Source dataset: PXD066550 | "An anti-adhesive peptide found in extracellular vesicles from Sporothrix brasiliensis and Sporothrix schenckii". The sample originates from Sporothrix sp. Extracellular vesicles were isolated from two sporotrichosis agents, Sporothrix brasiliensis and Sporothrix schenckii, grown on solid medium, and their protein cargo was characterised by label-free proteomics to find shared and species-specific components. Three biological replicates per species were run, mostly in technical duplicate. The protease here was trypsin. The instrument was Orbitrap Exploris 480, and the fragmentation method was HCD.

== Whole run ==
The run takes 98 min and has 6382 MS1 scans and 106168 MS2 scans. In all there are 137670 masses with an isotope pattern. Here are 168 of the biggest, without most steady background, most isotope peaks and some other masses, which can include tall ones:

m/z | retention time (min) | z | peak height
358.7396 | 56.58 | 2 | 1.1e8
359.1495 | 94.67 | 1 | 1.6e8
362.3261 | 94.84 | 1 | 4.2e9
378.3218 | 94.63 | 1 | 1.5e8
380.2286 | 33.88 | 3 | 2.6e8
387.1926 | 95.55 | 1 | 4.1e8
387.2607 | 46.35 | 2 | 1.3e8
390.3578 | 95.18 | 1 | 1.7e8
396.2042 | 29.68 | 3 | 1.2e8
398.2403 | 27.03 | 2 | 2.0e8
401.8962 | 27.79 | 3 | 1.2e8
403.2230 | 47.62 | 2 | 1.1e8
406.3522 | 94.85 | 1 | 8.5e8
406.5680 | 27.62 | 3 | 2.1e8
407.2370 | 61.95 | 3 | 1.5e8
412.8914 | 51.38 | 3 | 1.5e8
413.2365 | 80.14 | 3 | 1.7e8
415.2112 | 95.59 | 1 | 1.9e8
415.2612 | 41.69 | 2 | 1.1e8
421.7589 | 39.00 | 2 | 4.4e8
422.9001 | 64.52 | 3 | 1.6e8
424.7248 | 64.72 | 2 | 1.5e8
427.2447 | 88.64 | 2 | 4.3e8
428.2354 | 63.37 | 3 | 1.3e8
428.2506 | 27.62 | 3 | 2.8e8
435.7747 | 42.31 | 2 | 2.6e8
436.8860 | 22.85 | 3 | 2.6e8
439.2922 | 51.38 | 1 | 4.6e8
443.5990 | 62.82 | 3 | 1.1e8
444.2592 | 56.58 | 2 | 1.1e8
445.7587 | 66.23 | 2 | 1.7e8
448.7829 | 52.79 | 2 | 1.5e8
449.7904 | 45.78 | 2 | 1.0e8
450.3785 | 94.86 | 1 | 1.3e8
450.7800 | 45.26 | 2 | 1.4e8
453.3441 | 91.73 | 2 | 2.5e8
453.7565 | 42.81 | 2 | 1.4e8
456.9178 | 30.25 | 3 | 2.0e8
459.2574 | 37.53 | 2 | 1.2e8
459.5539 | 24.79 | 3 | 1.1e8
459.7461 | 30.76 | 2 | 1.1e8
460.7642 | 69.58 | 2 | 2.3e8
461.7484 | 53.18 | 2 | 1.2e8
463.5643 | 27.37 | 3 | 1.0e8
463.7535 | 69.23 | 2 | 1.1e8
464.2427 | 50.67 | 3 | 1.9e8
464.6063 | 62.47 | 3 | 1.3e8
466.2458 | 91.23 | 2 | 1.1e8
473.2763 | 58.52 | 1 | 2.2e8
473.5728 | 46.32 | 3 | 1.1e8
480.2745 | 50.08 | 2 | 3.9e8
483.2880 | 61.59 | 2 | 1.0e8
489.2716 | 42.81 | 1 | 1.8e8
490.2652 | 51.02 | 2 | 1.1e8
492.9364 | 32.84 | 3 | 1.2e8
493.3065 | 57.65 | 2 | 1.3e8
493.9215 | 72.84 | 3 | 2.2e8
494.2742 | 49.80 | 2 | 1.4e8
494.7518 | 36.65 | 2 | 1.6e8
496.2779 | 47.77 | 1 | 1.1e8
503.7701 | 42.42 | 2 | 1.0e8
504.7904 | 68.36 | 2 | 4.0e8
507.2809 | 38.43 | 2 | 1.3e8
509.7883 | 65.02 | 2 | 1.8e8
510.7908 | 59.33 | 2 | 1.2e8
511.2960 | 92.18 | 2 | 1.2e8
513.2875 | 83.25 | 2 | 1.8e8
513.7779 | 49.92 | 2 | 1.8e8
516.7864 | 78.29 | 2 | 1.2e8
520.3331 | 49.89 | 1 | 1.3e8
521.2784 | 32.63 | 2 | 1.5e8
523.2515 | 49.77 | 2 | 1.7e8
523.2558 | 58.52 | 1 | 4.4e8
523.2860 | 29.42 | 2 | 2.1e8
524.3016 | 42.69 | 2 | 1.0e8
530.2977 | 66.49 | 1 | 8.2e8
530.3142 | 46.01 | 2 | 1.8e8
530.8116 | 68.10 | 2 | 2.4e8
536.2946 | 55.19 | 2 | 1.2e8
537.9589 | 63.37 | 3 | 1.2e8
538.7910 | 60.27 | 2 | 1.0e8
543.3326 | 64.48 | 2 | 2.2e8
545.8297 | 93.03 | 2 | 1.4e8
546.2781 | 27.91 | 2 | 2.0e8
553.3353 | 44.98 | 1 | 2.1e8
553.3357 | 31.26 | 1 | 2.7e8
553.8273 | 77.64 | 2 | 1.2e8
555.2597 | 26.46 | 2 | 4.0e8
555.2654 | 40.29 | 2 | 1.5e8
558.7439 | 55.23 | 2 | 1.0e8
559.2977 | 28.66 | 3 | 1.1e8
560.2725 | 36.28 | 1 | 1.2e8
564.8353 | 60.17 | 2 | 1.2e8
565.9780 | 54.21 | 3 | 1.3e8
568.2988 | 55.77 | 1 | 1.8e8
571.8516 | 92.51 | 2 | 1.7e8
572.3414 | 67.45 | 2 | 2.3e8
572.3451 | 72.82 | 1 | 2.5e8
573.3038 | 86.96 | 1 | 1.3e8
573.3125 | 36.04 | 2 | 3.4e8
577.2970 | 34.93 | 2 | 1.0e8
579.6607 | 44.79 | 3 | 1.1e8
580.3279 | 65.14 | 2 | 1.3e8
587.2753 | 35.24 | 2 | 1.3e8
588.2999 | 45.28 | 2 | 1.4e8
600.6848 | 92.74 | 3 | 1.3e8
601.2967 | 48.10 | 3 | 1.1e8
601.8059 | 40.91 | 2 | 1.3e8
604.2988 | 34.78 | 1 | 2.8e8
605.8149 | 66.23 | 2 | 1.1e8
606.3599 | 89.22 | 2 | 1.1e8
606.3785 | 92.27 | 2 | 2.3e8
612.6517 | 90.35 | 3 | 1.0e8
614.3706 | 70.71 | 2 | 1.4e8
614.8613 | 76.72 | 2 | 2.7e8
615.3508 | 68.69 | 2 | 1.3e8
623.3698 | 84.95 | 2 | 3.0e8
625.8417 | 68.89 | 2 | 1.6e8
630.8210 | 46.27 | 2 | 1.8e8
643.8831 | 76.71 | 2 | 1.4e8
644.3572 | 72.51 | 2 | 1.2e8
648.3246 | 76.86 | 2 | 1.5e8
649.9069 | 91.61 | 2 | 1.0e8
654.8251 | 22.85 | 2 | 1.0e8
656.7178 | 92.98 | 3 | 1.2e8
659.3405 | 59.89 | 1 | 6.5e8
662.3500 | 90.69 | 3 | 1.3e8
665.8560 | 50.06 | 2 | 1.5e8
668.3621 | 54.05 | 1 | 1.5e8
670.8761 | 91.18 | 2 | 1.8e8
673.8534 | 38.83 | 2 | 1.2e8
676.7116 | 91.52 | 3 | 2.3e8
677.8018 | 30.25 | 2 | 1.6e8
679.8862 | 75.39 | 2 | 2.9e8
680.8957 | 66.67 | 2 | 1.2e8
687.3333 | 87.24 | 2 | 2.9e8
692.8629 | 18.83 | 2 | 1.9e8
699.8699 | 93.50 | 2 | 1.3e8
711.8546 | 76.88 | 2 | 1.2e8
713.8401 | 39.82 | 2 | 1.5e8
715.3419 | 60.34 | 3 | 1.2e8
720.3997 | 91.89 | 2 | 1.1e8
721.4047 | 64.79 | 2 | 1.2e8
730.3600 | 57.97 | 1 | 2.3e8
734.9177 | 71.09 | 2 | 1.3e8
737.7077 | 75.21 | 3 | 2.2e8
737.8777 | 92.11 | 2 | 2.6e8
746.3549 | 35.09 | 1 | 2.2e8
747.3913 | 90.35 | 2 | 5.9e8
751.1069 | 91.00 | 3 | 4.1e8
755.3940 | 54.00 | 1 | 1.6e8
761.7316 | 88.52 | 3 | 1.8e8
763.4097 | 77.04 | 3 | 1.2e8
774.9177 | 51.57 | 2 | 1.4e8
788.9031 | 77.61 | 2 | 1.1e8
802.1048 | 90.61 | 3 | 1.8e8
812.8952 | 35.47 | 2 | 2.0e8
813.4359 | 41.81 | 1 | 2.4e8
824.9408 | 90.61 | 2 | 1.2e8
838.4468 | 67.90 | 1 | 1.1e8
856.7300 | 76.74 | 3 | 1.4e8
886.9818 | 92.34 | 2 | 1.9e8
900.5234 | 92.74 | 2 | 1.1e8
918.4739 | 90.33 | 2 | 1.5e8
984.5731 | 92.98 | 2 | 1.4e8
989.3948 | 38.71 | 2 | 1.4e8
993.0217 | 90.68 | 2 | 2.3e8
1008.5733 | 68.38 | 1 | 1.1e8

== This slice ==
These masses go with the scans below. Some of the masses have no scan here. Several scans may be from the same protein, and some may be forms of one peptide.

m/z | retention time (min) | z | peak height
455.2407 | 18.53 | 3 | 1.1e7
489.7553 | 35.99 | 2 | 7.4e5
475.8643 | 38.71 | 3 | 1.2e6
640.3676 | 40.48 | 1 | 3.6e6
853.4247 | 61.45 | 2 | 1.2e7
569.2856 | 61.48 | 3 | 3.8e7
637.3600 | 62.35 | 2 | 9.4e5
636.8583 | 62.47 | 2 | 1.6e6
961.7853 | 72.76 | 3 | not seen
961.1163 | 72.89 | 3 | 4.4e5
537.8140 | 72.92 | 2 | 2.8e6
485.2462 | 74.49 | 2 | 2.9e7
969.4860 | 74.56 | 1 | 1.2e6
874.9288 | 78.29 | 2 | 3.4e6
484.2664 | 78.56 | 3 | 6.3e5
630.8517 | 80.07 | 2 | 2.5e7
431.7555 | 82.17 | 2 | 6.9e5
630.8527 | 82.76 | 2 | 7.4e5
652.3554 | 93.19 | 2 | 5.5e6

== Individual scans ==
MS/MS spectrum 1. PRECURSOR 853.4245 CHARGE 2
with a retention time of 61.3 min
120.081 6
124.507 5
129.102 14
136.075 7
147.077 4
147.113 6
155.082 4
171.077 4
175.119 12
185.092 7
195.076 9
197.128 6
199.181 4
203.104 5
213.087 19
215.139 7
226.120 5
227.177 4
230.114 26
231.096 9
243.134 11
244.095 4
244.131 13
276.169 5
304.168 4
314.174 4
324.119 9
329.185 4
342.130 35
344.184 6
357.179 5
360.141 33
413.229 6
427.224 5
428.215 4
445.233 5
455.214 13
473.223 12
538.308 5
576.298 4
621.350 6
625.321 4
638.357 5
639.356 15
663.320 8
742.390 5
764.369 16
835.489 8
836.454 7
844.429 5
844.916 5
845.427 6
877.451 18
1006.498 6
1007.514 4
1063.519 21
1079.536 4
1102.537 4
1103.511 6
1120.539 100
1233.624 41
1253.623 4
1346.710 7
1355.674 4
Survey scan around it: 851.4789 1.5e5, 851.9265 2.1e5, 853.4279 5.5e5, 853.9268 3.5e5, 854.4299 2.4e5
Peak identities: 175.119 = y1 +R, 276.169 = y2 +T, 413.229 = y3 +H, 663.320 = y5 +SY, 764.369 = y6 +T, 877.451 = y7 +L, 1006.498 = y8 +E, 1063.519 = y9 +G, 1120.539 = y10 +G, 1233.624 = y11 +L, 1346.710 = y12 +L, 231.096 = b2 +ET, 360.141 = b3 +E, 473.223 = b4 +L, 1102.537 = y10-18, 1103.511 = y10-17, 213.087 = b2-18, 342.130 = b3-18, 455.214 = b4-18, 625.321 = b6-18, 203.104 = a2, 445.233 = a4, 844.916 = p-17^2+, 197.128 = int(LT-18), 199.181 = int(LL-28), 215.139 = int(LT), 227.177 = int(LL), 243.134 = int(EL), 244.095 = int(GGE), 344.184 = int(TEL), 357.179 = int(LGGE), 136.075 = imm. Y
Top candidate: ETELLGGELTSYHTR
Assignment confidence: high

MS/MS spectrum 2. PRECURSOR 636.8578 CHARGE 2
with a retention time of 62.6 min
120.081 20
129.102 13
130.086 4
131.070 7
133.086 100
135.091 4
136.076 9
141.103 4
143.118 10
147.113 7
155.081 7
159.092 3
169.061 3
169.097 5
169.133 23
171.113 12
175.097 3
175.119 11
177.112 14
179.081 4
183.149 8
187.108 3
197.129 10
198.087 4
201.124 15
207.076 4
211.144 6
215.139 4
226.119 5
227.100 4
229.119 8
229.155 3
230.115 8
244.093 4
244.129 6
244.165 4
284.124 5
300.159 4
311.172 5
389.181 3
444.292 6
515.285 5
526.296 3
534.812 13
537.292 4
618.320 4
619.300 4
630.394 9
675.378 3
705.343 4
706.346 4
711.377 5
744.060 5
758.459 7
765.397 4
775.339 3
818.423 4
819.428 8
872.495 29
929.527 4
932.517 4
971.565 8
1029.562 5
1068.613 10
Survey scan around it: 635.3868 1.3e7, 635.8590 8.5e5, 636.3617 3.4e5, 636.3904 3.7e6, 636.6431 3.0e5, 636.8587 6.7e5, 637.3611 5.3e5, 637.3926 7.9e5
Peak identities: 175.119 = y1 +R, 444.292 = y4 +GVL, 630.394 = y6 +SV, 758.459 = y7 +Q, 872.495 = y8 +N, 971.565 = y9 +V, 1068.613 = y10 +P, 534.812 = y10^2+, 526.296 = y10-17^2+, 226.119 = int(SVG-18), 244.129 = int(SVG), 311.172 = int(PVN), 120.081 = imm. F
Top candidate: GFPVNQSVGVLR
Assignment confidence: high

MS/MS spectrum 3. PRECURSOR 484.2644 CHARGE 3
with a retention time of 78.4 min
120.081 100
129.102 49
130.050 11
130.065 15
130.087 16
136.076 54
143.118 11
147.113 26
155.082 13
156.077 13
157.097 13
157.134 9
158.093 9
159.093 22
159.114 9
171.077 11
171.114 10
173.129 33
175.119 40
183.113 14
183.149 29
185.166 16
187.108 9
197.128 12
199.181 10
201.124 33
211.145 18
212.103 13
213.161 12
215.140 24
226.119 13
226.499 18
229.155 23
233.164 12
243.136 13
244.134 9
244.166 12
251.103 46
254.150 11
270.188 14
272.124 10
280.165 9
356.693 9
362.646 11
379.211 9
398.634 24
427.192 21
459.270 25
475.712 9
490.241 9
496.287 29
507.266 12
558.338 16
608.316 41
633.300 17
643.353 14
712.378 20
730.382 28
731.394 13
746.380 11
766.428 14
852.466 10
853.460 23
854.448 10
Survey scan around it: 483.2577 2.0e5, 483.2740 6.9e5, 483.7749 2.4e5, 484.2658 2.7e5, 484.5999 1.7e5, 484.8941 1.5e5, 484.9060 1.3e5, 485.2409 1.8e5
Peak identities: 175.119 = y1 +R, 379.211 = y3 +FG, 507.266 = y4 +Q, 608.316 = y5 +T, 270.188 = b2 +RL, 496.287 = b4 +PE, 643.353 = b5 +F, 730.382 = b6 +S, 158.093 = y1-17, 490.241 = y4-17, 712.378 = b6-18, 356.693 = b6-18^2+, 120.081 = imm. F
Top candidate: RLPEFSITQFGR
Assignment confidence: high

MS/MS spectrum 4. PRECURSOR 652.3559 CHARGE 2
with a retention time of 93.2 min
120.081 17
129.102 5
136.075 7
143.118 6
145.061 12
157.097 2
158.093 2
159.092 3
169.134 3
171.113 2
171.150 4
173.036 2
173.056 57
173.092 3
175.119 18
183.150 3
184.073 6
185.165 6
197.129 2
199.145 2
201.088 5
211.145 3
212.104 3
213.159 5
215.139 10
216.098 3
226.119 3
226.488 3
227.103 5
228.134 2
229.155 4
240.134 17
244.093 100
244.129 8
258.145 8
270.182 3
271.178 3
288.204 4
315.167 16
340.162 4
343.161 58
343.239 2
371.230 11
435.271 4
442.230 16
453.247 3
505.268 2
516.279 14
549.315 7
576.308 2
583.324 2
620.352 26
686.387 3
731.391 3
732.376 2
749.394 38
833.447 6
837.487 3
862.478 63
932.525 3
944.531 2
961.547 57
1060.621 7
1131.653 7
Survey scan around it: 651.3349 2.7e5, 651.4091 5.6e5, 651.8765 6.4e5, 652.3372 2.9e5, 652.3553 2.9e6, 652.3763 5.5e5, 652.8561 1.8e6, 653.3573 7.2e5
Peak identities: 175.119 = y1 +R, 288.204 = y2 +L, 435.271 = y3 +F, 549.315 = y4 +N, 620.352 = y5 +A, 749.394 = y6 +E, 862.478 = y7 +L, 961.547 = y8 +V, 1060.621 = y9 +V, 1131.653 = y10 +A, 173.056 = b1 +[Carbamyl]-E, 244.093 = b2 +A, 343.161 = b3 +V, 442.230 = b4 +V, 158.093 = y1-17, 271.178 = y2-17, 731.391 = y6-18, 145.061 = a1, 216.098 = a2, 315.167 = a3, 143.118 = int(AV-28), 171.113 = int(AV), 171.150 = int(VV-28), 173.092 = int(EA-28), 185.165 = int(VL-28), 199.145 = int(VV), 201.088 = int(EA), 213.159 = int(VL), 270.182 = int(AVV), 120.081 = imm. F
Top candidate: [Carbamyl]-EAVVLEANFLR
Assignment confidence: low
Alternative assignments: [Carbamyl]-EAVVIEANFLR - low
The I/L forms fit the peaks equally well.

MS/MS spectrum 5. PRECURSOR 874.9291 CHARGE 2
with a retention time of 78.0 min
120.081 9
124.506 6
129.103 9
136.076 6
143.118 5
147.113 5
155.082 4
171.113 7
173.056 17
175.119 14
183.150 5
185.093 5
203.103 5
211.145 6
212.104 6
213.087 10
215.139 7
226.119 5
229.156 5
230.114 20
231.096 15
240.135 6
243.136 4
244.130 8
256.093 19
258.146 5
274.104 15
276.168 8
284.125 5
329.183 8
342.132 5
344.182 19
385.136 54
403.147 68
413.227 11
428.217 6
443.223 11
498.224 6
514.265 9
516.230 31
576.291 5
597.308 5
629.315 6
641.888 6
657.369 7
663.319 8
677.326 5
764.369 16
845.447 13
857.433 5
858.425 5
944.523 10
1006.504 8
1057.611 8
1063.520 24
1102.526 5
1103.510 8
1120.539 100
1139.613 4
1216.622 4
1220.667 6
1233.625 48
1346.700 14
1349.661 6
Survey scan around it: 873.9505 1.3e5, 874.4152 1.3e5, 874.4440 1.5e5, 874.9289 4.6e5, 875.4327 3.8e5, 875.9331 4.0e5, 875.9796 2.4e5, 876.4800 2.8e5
Compared with scan 1, this peptide measures about 43.01 Da heavier. The peaks in common include that scan's y3, y5, y6, y8, y9, y10, y11 and y12. Moved by the same mass: scan 1's b2 to 274.104, b3 to 403.147, b4 to 516.230.
Peak identities: 175.119 = y1 +R, 276.168 = y2 +T, 413.227 = y3 +H, 576.291 = y4 +Y, 663.319 = y5 +S, 764.369 = y6 +T, 1006.504 = y8 +EL, 1063.520 = y9 +G, 1120.539 = y10 +G, 1233.625 = y11 +L, 1346.700 = y12 +L, 173.056 = b1 +[Carbamyl]-E, 274.104 = b2 +T, 403.147 = b3 +E, 516.230 = b4 +L, 629.315 = b5 +L, 1102.526 = y10-18, 1103.510 = y10-17, 256.093 = b2-18, 385.136 = b3-18, 498.224 = b4-18, 143.118 = int(LG-28), 171.113 = int(LG), 203.103 = int(TE-28), 213.087 = int(TE-18), 215.139 = int(LT), 231.096 = int(TE), 243.136 = int(EL), 344.182 = int(TEL), 136.076 = imm. Y
Top candidate: [Carbamyl]-ETELLGGELTSYHTR
Assignment confidence: fairly high

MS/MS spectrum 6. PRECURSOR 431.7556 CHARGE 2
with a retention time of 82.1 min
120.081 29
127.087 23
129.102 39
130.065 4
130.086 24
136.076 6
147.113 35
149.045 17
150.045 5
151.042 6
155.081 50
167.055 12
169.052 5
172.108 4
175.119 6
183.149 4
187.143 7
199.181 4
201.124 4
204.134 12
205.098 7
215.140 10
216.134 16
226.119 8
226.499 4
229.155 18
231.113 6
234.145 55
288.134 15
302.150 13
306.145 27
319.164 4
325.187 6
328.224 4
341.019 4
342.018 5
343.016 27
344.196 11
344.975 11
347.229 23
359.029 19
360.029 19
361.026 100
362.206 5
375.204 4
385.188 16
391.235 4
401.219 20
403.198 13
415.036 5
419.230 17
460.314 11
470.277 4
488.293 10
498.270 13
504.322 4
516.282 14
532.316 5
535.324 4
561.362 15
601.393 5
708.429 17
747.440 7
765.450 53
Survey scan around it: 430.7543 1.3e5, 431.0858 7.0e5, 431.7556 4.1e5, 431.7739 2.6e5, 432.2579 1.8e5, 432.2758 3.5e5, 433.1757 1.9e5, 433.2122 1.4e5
Peak identities: 147.113 = y1 +K, 234.145 = y2 +S, 347.229 = y3 +L, 460.314 = y4 +L, 561.362 = y5 +T, 708.429 = y6 +F, 765.450 = y7 +G, 155.081 = b2 +PG, 302.150 = b3 +F, 403.198 = b4 +T, 516.282 = b5 +L, 129.102 = y1-18, 130.086 = y1-17, 216.134 = y2-18, 747.440 = y7-18, 385.188 = b4-18, 498.270 = b5-18, 127.087 = a2, 375.204 = a4, 187.143 = int(TL-28), 201.124 = int(LS), 205.098 = int(GF), 215.140 = int(TL), 288.134 = int(GFT-18), 306.145 = int(GFT), 328.224 = int(TLL), 344.196 = int(FTL-18), 362.206 = int(FTL), 419.230 = int(GFTL), 120.081 = imm. F
Top candidate: PGFTLLSK
Assignment confidence: high

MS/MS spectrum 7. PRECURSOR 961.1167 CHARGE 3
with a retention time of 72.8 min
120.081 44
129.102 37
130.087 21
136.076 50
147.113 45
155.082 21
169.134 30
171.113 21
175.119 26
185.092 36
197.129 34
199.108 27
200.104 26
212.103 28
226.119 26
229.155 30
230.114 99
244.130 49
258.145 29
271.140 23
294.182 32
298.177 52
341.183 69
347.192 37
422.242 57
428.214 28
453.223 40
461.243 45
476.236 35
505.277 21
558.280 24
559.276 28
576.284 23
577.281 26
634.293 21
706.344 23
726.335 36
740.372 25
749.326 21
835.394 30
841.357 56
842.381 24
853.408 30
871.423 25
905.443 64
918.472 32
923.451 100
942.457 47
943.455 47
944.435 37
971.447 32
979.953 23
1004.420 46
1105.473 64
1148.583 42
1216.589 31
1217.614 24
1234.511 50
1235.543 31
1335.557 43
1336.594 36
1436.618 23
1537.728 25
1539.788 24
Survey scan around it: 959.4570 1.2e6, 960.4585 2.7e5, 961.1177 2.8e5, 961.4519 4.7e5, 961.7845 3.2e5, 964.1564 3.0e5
Peak identities: 147.113 = y1 +K, 347.192 = y3 +AE, 476.236 = y4 +E, 726.335 = y6 +SY, 841.357 = y7 +D, 1004.420 = y8 +Y, 1105.473 = y9 +T, 1234.511 = y10 +E, 1335.557 = y11 +T, 1436.618 = y12 +T, 979.953 = y17^2+, 199.108 = b2 +TP, 298.177 = b3 +V, 461.243 = b4 +Y, 923.451 = b8, 129.102 = y1-18, 130.087 = y1-17, 258.145 = y2-18, 971.447 = y17-17^2+, 905.443 = b8-18, 171.113 = a2, 294.182 = int(PPV), 422.242 = int(PPVQ), 136.076 = imm. Y
Top candidate: TPVYPTYTPPVQTTTETYDSYEAEK
Assignment confidence: high

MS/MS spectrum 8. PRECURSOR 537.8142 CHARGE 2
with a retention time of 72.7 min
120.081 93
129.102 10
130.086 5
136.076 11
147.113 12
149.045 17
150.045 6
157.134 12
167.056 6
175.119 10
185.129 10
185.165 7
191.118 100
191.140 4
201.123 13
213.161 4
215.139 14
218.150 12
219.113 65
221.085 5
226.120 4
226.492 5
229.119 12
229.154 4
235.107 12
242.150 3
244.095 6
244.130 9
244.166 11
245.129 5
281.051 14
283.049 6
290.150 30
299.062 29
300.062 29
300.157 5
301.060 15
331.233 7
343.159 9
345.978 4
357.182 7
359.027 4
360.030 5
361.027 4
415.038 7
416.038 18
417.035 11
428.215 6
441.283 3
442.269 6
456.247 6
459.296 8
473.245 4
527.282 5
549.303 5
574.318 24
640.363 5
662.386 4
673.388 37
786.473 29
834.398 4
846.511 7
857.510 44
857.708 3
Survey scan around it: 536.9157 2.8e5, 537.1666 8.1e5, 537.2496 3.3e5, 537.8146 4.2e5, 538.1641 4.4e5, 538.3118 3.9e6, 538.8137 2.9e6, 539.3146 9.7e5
Peak identities: 147.113 = y1 +K, 244.166 = y2 +P, 549.303 = y5 +ASF, 662.386 = y6 +L, 846.511 = y8 +AL, 229.119 = b2 +VE, 300.157 = b3 +A, 129.102 = y1-18, 130.086 = y1-17, 201.123 = a2, 120.081 = imm. F
Top candidate: VEALLASFPK
Assignment confidence: high

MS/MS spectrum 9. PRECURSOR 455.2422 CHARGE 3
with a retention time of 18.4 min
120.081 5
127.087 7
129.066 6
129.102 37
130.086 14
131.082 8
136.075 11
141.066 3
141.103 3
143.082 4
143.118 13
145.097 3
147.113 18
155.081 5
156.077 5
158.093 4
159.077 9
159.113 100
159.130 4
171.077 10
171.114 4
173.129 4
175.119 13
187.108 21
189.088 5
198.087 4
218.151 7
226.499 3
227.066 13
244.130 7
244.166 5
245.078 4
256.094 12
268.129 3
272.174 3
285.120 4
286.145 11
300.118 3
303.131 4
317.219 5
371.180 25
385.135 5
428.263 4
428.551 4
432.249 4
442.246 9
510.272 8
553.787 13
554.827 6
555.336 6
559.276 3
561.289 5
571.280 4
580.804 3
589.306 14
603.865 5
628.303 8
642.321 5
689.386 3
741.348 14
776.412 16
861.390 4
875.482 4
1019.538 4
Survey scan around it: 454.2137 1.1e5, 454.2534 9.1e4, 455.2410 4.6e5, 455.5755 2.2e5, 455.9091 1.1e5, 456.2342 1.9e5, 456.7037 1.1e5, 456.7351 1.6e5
Peak identities: 147.113 = y1 +K, 218.151 = y2 +A, 317.219 = y3 +V, 159.113 = y3^2+, 432.249 = y4 +D, 561.289 = y5 +E, 875.482 = y8 +ATK[Methyl], 1019.538 = y10 +GS, 510.272 = y10^2+, 553.787 = y11^2+ +S, 589.306 = y12^2+ +A, 187.108 = b2 +SV, 129.102 = y1-18, 130.086 = y1-17, 303.131 = int(ASGS)
Top candidate: SVASGSATK[Methyl]EDVAK
Assignment confidence: low

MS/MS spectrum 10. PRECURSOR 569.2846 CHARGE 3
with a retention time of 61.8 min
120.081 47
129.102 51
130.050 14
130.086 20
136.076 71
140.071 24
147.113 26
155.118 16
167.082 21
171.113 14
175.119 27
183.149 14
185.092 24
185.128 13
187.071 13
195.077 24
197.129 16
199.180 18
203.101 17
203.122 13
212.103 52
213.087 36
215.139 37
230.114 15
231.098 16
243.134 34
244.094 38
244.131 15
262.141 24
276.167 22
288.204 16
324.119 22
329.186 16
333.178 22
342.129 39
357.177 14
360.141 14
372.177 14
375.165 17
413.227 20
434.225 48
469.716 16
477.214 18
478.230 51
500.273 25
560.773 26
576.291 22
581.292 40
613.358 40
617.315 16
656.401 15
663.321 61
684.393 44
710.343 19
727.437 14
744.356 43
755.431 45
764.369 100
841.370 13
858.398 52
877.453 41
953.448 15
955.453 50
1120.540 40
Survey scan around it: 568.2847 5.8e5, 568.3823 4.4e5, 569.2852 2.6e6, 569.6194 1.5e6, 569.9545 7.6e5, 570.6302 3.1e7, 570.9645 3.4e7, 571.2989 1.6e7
The same neutral mass as scan 1, at another charge. Shared peaks include that scan's b3, y1, y2, y3, y5, y6, y7 and y10.
Peak identities: 175.119 = y1 +R, 276.167 = y2 +T, 413.227 = y3 +H, 576.291 = y4 +Y, 663.321 = y5 +S, 764.369 = y6 +T, 877.453 = y7 +L, 1120.540 = y10 +GGE, 560.773 = y10^2+, 617.315 = y11^2+ +L, 231.098 = b2 +ET, 360.141 = b3 +E, 213.087 = b2-18, 342.129 = b3-18, 203.101 = a2, 244.094 = int(GGE), 357.177 = int(LGGE), 136.076 = imm. Y
Top candidate: ETELLGGELTSYHTR
Assignment confidence: high

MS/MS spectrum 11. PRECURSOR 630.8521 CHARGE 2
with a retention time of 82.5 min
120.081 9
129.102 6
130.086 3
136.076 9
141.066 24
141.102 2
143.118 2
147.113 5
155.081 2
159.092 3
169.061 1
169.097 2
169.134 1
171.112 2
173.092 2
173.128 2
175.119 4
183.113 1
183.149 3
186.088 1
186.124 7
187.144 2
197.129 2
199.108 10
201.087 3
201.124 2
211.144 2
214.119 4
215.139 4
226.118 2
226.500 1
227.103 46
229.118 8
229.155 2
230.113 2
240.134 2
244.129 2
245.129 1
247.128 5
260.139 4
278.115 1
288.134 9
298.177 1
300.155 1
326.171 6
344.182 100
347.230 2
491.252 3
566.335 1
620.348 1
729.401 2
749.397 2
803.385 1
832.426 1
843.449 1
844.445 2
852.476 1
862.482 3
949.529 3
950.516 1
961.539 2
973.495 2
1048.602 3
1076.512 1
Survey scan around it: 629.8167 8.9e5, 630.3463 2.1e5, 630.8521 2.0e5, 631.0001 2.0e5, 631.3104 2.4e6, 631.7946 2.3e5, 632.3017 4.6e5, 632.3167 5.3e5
Peak identities: 175.119 = y1 +R, 620.348 = y5, 749.397 = y6 +E, 862.482 = y7 +I, 961.539 = y8 +V, 566.335 = y10^2+ +AV, 201.087 = b2 +EA, 300.155 = b3 +V, 973.495 = b9, 173.092 = a2, 120.081 = imm. F
Top candidate: EAVVIEANFLR
Assignment confidence: low
Alternative assignments: EAVVLEANFLR - very low
The I/L forms fit the peaks equally well.

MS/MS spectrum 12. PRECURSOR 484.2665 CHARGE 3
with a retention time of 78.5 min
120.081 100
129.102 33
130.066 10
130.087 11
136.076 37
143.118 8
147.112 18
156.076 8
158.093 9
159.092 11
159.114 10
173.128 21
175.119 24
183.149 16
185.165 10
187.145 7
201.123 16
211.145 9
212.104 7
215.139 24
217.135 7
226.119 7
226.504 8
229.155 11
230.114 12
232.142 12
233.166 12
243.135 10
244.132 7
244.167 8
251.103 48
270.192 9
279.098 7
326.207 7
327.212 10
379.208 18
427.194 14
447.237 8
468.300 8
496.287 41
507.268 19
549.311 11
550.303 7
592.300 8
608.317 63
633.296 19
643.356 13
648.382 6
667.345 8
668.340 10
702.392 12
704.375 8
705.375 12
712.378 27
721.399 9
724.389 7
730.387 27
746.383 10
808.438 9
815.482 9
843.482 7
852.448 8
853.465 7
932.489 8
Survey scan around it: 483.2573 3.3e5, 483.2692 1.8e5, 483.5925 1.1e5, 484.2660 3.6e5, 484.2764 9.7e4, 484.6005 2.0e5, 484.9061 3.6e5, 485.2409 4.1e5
The same precursor as scan 3 and at about the same time. The peaks in common include that scan's b2, b4, b5, b6, y1, y3, y4 and y5.
Peak identities: 175.119 = y1 +R, 232.142 = y2 +G, 379.208 = y3 +F, 507.268 = y4 +Q, 608.317 = y5 +T, 721.399 = y6 +I, 808.438 = y7 +S, 270.192 = b2 +RL, 496.287 = b4 +PE, 643.356 = b5 +F, 730.387 = b6 +S, 158.093 = y1-17, 704.375 = y6-17, 712.378 = b6-18, 702.392 = a6, 173.128 = int(SI-28), 183.149 = int(LP-28), 187.145 = int(IT-28), 201.123 = int(SI), 211.145 = int(LP), 212.104 = int(TQ-18), 215.139 = int(IT), 230.114 = int(TQ), 120.081 = imm. F
Top candidate: RLPEFSITQFGR
Assignment confidence: high

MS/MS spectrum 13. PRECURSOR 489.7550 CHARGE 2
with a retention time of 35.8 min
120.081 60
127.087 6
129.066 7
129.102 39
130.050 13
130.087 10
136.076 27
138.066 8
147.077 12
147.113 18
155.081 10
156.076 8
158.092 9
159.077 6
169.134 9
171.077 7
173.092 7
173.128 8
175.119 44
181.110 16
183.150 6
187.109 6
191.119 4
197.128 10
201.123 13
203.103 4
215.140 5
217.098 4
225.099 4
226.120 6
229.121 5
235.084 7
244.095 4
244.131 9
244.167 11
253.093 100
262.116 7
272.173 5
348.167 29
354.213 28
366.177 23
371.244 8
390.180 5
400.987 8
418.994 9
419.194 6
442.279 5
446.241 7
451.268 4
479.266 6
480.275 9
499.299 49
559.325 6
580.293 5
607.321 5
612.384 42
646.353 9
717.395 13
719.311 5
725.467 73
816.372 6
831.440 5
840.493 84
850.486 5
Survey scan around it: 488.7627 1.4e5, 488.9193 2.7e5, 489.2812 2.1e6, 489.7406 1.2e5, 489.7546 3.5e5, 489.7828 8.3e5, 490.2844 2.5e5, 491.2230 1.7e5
Peak identities: 175.119 = y1 +R, 446.241 = y4 +EAA, 559.325 = y5 +I, 646.353 = y6 +S, 717.395 = y7 +A, 831.440 = y8 +N, 262.116 = b2 +FN, 158.092 = y1-17, 120.081 = imm. F
Top candidate: FNASIEAAR
Assignment confidence: fairly high
Probable second peptide in the scan: HDLLGAPVR, charge 2, m/z 489.28; its peaks: 253.093 = b2, 371.244 = y3, 442.279 = y4, 479.266 = b4, 499.299 = y5, 607.321 = b6, 612.384 = y6

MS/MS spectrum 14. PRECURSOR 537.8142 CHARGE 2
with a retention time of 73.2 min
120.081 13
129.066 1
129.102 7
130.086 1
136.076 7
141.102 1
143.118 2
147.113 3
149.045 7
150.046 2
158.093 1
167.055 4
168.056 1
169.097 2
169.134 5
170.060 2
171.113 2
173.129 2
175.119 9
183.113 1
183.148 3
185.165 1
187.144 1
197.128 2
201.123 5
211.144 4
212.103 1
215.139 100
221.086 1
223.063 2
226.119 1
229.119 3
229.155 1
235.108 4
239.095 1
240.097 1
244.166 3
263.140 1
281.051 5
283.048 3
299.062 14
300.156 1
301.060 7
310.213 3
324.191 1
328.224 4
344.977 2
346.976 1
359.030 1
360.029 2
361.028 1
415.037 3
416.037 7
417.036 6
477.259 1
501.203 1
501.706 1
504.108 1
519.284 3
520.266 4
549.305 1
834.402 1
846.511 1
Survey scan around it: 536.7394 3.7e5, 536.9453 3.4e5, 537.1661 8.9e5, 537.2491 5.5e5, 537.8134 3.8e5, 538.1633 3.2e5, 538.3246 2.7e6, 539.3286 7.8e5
Same precursor as scan 8. Shared peaks include scan 8's b2, b3, y1, y2, y5 and y8.
Peak identities: 147.113 = y1 +K, 244.166 = y2 +P, 549.305 = y5 +ASF, 846.511 = y8 +ALL, 229.119 = b2 +VE, 300.156 = b3 +A, 129.102 = y1-18, 130.086 = y1-17, 201.123 = a2, 120.081 = imm. F
Top candidate: VEALLASFPK
Assignment confidence: fairly high

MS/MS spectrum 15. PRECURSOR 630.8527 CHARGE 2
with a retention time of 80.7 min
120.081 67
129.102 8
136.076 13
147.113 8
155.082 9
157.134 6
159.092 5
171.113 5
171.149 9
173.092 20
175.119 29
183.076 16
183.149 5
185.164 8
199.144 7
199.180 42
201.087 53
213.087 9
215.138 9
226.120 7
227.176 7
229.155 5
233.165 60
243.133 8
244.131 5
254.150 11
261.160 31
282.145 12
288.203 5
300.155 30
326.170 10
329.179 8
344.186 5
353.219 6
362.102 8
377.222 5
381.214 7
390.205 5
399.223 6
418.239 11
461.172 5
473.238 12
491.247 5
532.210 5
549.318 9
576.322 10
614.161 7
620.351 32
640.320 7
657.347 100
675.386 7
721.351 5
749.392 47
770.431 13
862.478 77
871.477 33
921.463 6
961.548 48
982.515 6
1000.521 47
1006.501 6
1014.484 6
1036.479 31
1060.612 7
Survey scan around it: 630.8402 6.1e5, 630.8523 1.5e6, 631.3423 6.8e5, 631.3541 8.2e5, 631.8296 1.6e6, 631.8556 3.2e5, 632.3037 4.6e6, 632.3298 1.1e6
Peak identities: 175.119 = y1 +R, 288.203 = y2 +L, 549.318 = y4 +NF, 620.351 = y5 +A, 749.392 = y6 +E, 862.478 = y7 +I, 961.548 = y8 +V, 1060.612 = y9 +V, 201.087 = b2 +EA, 300.155 = b3 +V, 399.223 = b4 +V, 183.076 = b2-18, 282.145 = b3-18, 381.214 = b4-18, 173.092 = a2, 171.113 = int(AV), 171.149 = int(VV-28), 199.144 = int(VV), 215.138 = int(IE-28), 233.165 = int(FL-28), 243.133 = int(IE), 261.160 = int(FL), 120.081 = imm. F
Top candidate: EAVVIEANFLR
Assignment confidence: medium
Alternative assignments: EAVVLEANFLR - very low
The I/L forms fit the peaks equally well.

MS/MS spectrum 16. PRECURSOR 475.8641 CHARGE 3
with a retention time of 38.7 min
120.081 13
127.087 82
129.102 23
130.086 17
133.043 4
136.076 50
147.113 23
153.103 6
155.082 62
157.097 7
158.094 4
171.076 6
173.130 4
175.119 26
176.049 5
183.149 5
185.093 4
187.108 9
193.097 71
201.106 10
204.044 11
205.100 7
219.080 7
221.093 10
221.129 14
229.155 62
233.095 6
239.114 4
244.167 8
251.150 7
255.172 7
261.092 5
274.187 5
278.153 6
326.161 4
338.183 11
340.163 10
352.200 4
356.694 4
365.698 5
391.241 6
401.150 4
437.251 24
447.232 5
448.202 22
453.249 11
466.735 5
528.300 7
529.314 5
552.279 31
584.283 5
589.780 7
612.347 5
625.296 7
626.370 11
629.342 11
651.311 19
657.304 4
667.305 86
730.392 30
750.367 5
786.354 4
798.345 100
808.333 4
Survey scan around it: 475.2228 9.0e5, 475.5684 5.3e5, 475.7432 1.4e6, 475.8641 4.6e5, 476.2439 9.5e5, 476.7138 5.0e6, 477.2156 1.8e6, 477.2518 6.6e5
Peak identities: no assignments
Top candidate: no confident match

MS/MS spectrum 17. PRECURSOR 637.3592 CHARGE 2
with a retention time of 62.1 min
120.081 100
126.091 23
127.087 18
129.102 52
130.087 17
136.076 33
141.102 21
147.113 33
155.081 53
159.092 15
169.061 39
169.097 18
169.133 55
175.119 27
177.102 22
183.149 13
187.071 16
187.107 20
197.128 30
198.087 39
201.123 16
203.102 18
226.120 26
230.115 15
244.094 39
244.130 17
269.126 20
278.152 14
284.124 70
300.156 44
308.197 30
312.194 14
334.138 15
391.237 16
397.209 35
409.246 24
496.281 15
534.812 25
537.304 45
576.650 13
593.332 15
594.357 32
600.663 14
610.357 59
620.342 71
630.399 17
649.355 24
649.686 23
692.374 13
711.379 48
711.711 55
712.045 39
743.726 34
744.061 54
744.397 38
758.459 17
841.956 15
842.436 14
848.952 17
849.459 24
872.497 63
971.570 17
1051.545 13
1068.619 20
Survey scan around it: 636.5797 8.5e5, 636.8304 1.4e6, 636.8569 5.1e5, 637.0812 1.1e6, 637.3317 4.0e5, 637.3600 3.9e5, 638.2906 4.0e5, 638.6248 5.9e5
Peak identities: 175.119 = y1 +R, 630.399 = y6, 758.459 = y7 +Q, 872.497 = y8 +N, 971.570 = y9 +V, 1068.619 = y10 +P, 534.812 = y10^2+, 177.102 = a2, 120.081 = imm. F
Top candidate: GFPVNQSVGVLR at M+1
Assignment confidence: fairly high

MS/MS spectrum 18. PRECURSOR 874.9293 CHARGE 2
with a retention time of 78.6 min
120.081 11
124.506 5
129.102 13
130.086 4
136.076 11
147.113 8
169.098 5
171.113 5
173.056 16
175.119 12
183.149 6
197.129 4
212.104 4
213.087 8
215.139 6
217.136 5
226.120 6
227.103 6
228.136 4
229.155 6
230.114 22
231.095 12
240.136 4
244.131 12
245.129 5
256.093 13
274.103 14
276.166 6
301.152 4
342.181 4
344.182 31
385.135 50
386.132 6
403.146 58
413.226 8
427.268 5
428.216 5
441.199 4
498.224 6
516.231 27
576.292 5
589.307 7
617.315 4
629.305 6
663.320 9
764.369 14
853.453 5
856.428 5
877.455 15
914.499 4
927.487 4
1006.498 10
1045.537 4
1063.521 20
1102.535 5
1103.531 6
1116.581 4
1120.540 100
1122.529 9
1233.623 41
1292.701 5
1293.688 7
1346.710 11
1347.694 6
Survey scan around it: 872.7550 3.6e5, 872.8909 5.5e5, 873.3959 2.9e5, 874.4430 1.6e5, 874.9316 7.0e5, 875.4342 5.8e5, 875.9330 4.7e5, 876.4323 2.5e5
The same precursor as scan 5. Shared peaks include scan 5's y4, y5, y6, y8, y9, y10, y11 and y12.
Peak identities: 175.119 = y1 +R, 276.166 = y2 +T, 413.226 = y3 +H, 576.292 = y4 +Y, 663.320 = y5 +S, 764.369 = y6 +T, 877.455 = y7 +L, 1006.498 = y8 +E, 1063.521 = y9 +G, 1120.540 = y10 +G, 1233.623 = y11 +L, 617.315 = y11^2+, 1346.710 = y12 +L, 173.056 = b1 +[Carbamyl]-E, 274.103 = b2 +T, 403.146 = b3 +E, 516.231 = b4 +L, 1102.535 = y10-18, 256.093 = b2-18, 385.135 = b3-18, 498.224 = b4-18, 171.113 = int(LG), 197.129 = int(LT-18), 213.087 = int(TE-18), 215.139 = int(LT), 228.136 = int(LGG), 231.095 = int(TE), 344.182 = int(TEL), 136.076 = imm. Y, 1103.531 = y10-18 iso1
Top candidate: [Carbamyl]-ETELLGGELTSYHTR
Assignment confidence: fairly high

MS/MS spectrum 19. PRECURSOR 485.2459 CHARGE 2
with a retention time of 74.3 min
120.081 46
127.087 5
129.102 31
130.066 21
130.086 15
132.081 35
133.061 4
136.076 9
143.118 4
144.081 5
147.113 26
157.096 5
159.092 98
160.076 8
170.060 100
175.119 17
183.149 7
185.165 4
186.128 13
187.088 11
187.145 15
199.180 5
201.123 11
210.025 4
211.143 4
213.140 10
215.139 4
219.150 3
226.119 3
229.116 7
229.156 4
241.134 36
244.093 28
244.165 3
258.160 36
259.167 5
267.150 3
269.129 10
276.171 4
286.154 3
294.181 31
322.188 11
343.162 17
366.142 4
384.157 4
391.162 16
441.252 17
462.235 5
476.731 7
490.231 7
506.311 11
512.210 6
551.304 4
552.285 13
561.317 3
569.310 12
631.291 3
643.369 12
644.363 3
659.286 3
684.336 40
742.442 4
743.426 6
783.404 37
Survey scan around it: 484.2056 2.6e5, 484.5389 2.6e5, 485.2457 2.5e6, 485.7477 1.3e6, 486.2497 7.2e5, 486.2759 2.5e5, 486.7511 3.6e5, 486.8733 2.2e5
Peak identities: 147.113 = y1 +K, 294.181 = y2 +F, 441.252 = y3 +F, 569.310 = y4 +Q, 684.336 = y5 +D, 783.404 = y6 +V, 286.154 = b2 +WV, 129.102 = y1-18, 130.086 = y1-17, 276.171 = y2-18, 552.285 = y4-17, 512.210 = b4-17, 659.286 = b5-17, 258.160 = a2, 476.731 = p-17^2+, 244.093 = int(DQ), 343.162 = int(VDQ), 391.162 = int(DQF), 490.231 = int(VDQF), 120.081 = imm. F, 159.092 = imm. W
Top candidate: WVDQFFK
Assignment confidence: high

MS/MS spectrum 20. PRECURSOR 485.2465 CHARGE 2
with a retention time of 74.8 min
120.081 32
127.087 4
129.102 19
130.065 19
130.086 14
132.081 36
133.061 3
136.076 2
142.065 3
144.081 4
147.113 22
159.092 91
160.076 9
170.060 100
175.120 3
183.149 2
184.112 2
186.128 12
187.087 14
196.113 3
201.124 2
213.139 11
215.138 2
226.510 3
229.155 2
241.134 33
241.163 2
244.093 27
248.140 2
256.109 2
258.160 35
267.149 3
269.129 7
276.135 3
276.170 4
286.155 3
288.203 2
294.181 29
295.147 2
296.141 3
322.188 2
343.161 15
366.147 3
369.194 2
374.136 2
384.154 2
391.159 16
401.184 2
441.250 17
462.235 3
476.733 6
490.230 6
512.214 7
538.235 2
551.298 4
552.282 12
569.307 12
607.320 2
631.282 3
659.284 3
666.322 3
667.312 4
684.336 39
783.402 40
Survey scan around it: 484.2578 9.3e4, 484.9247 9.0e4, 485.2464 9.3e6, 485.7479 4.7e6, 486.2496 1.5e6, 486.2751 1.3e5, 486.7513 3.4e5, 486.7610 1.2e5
The same precursor as scan 19. Recurring here: that scan's b2, y1, y2, y3, y4, y5 and y6.
Peak identities: 147.113 = y1 +K, 294.181 = y2 +F, 441.250 = y3 +F, 569.307 = y4 +Q, 684.336 = y5 +D, 783.402 = y6 +V, 286.155 = b2 +WV, 401.184 = b3 +D, 129.102 = y1-18, 130.086 = y1-17, 276.170 = y2-18, 551.298 = y4-18, 552.282 = y4-17, 666.322 = y5-18, 667.312 = y5-17, 512.214 = b4-17, 659.284 = b5-17, 258.160 = a2, 476.733 = p-17^2+, 244.093 = int(DQ), 248.140 = int(QF-28), 276.135 = int(QF), 343.161 = int(VDQ), 391.159 = int(DQF), 490.230 = int(VDQF), 120.081 = imm. F, 159.092 = imm. W
Top candidate: WVDQFFK
Assignment confidence: high

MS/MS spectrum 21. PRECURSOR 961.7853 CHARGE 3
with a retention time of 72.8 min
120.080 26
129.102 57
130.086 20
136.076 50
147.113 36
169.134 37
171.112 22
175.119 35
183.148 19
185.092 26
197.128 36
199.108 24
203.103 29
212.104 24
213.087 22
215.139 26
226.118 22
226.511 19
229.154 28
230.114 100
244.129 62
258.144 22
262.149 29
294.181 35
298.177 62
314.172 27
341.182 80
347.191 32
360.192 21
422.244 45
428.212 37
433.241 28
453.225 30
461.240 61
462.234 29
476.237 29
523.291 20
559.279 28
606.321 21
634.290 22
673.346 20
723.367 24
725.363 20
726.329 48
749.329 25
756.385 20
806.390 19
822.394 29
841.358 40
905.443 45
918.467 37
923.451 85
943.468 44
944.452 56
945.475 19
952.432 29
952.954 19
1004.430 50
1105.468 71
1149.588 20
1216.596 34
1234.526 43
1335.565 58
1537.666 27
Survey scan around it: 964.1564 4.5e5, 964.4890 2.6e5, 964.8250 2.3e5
Peak identities: 147.113 = y1 +K, 347.191 = y3 +AE, 476.237 = y4 +E, 726.329 = y6 +SY, 841.358 = y7 +D, 1004.430 = y8 +Y, 1105.468 = y9 +T, 1234.526 = y10 +E, 1335.565 = y11 +T, 1537.666 = y13 +TT, 199.108 = b2 +TP, 298.177 = b3 +V, 461.240 = b4 +Y, 822.394 = b7 +PTY, 923.451 = b8 +T, 129.102 = y1-18, 130.086 = y1-17, 258.144 = y2-18, 905.443 = b8-18, 171.112 = a2, 433.241 = a4, 294.181 = int(PPV), 360.192 = int(PVY), 523.291 = int(PPVQT), 136.076 = imm. Y
Top candidate: TPVYPTYTPPVQTTTETYDSYEAEK at M+2
Assignment confidence: high

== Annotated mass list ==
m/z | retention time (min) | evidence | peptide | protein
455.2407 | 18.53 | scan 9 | SVASGSATK[Methyl]EDVAK (uncertain) | QCR2, if the peptide is right
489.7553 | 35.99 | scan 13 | FNASIEAAR | RPA43 OB domain-containing protein (A0ABP0E2J6)
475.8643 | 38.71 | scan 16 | unknown | -
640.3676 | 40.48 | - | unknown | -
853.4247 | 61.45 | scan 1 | ETELLGGELTSYHTR | QCR2 (or a close relative)
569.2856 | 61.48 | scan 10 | ETELLGGELTSYHTR | QCR2 (or a close relative)
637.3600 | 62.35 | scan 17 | GFPVNQSVGVLR at M+1 | RET2
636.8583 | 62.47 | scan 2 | GFPVNQSVGVLR | RET2
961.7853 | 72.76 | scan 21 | TPVYPTYTPPVQTTTETYDSYEAEK at M+2 | RET2
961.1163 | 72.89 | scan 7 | TPVYPTYTPPVQTTTETYDSYEAEK | RET2
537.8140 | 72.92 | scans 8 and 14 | VEALLASFPK | RET2
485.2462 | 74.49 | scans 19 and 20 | WVDQFFK | QCR2
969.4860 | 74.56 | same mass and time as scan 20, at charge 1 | WVDQFFK | QCR2
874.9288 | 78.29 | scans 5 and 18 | [Carbamyl]-ETELLGGELTSYHTR | QCR2 (or a close relative)
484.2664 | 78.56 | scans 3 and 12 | RLPEFSITQFGR | RPA43 OB domain-containing protein (A0ABP0E2J6)
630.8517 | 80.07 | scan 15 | EAVVIEANFLR (I or L uncertain) | QCR2
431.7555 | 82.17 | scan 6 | PGFTLLSK | QCR2
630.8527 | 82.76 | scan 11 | EAVVIEANFLR (I or L uncertain) | QCR2
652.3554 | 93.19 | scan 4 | [Carbamyl]-EAVVLEANFLR (I or L uncertain) | QCR2

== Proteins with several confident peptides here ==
- Scans 1, 4, 5, 6, 10, 11, 15, 18, 19 and 20: 5 peptides of Cytochrome b-c1 complex subunit 2, mitochondrial (QCR2, A0ABP0AWL1, Sporothrix eucalyptigena). These scans cover residues 99-124, 233-239 and 304-311 of its 456 residues. 1 of the peptides could also come from a close relative. Scan 9 may belong here too.
- Scans 2, 7, 8, 14, 17 and 21: 3 peptides of Coatomer subunit delta (RET2, A0ABP0BZF0, Sporothrix eucalyptigena). These scans cover residues 29-38, 184-208 and 355-366 of its 512 residues.
- Scans 3, 12 and 13: 2 peptides of RPA43 OB domain-containing protein (SEPCBS57363_005999, A0ABP0E2J6, Sporothrix epigloea). These scans cover residues 232-240 and 375-386 of its 410 residues.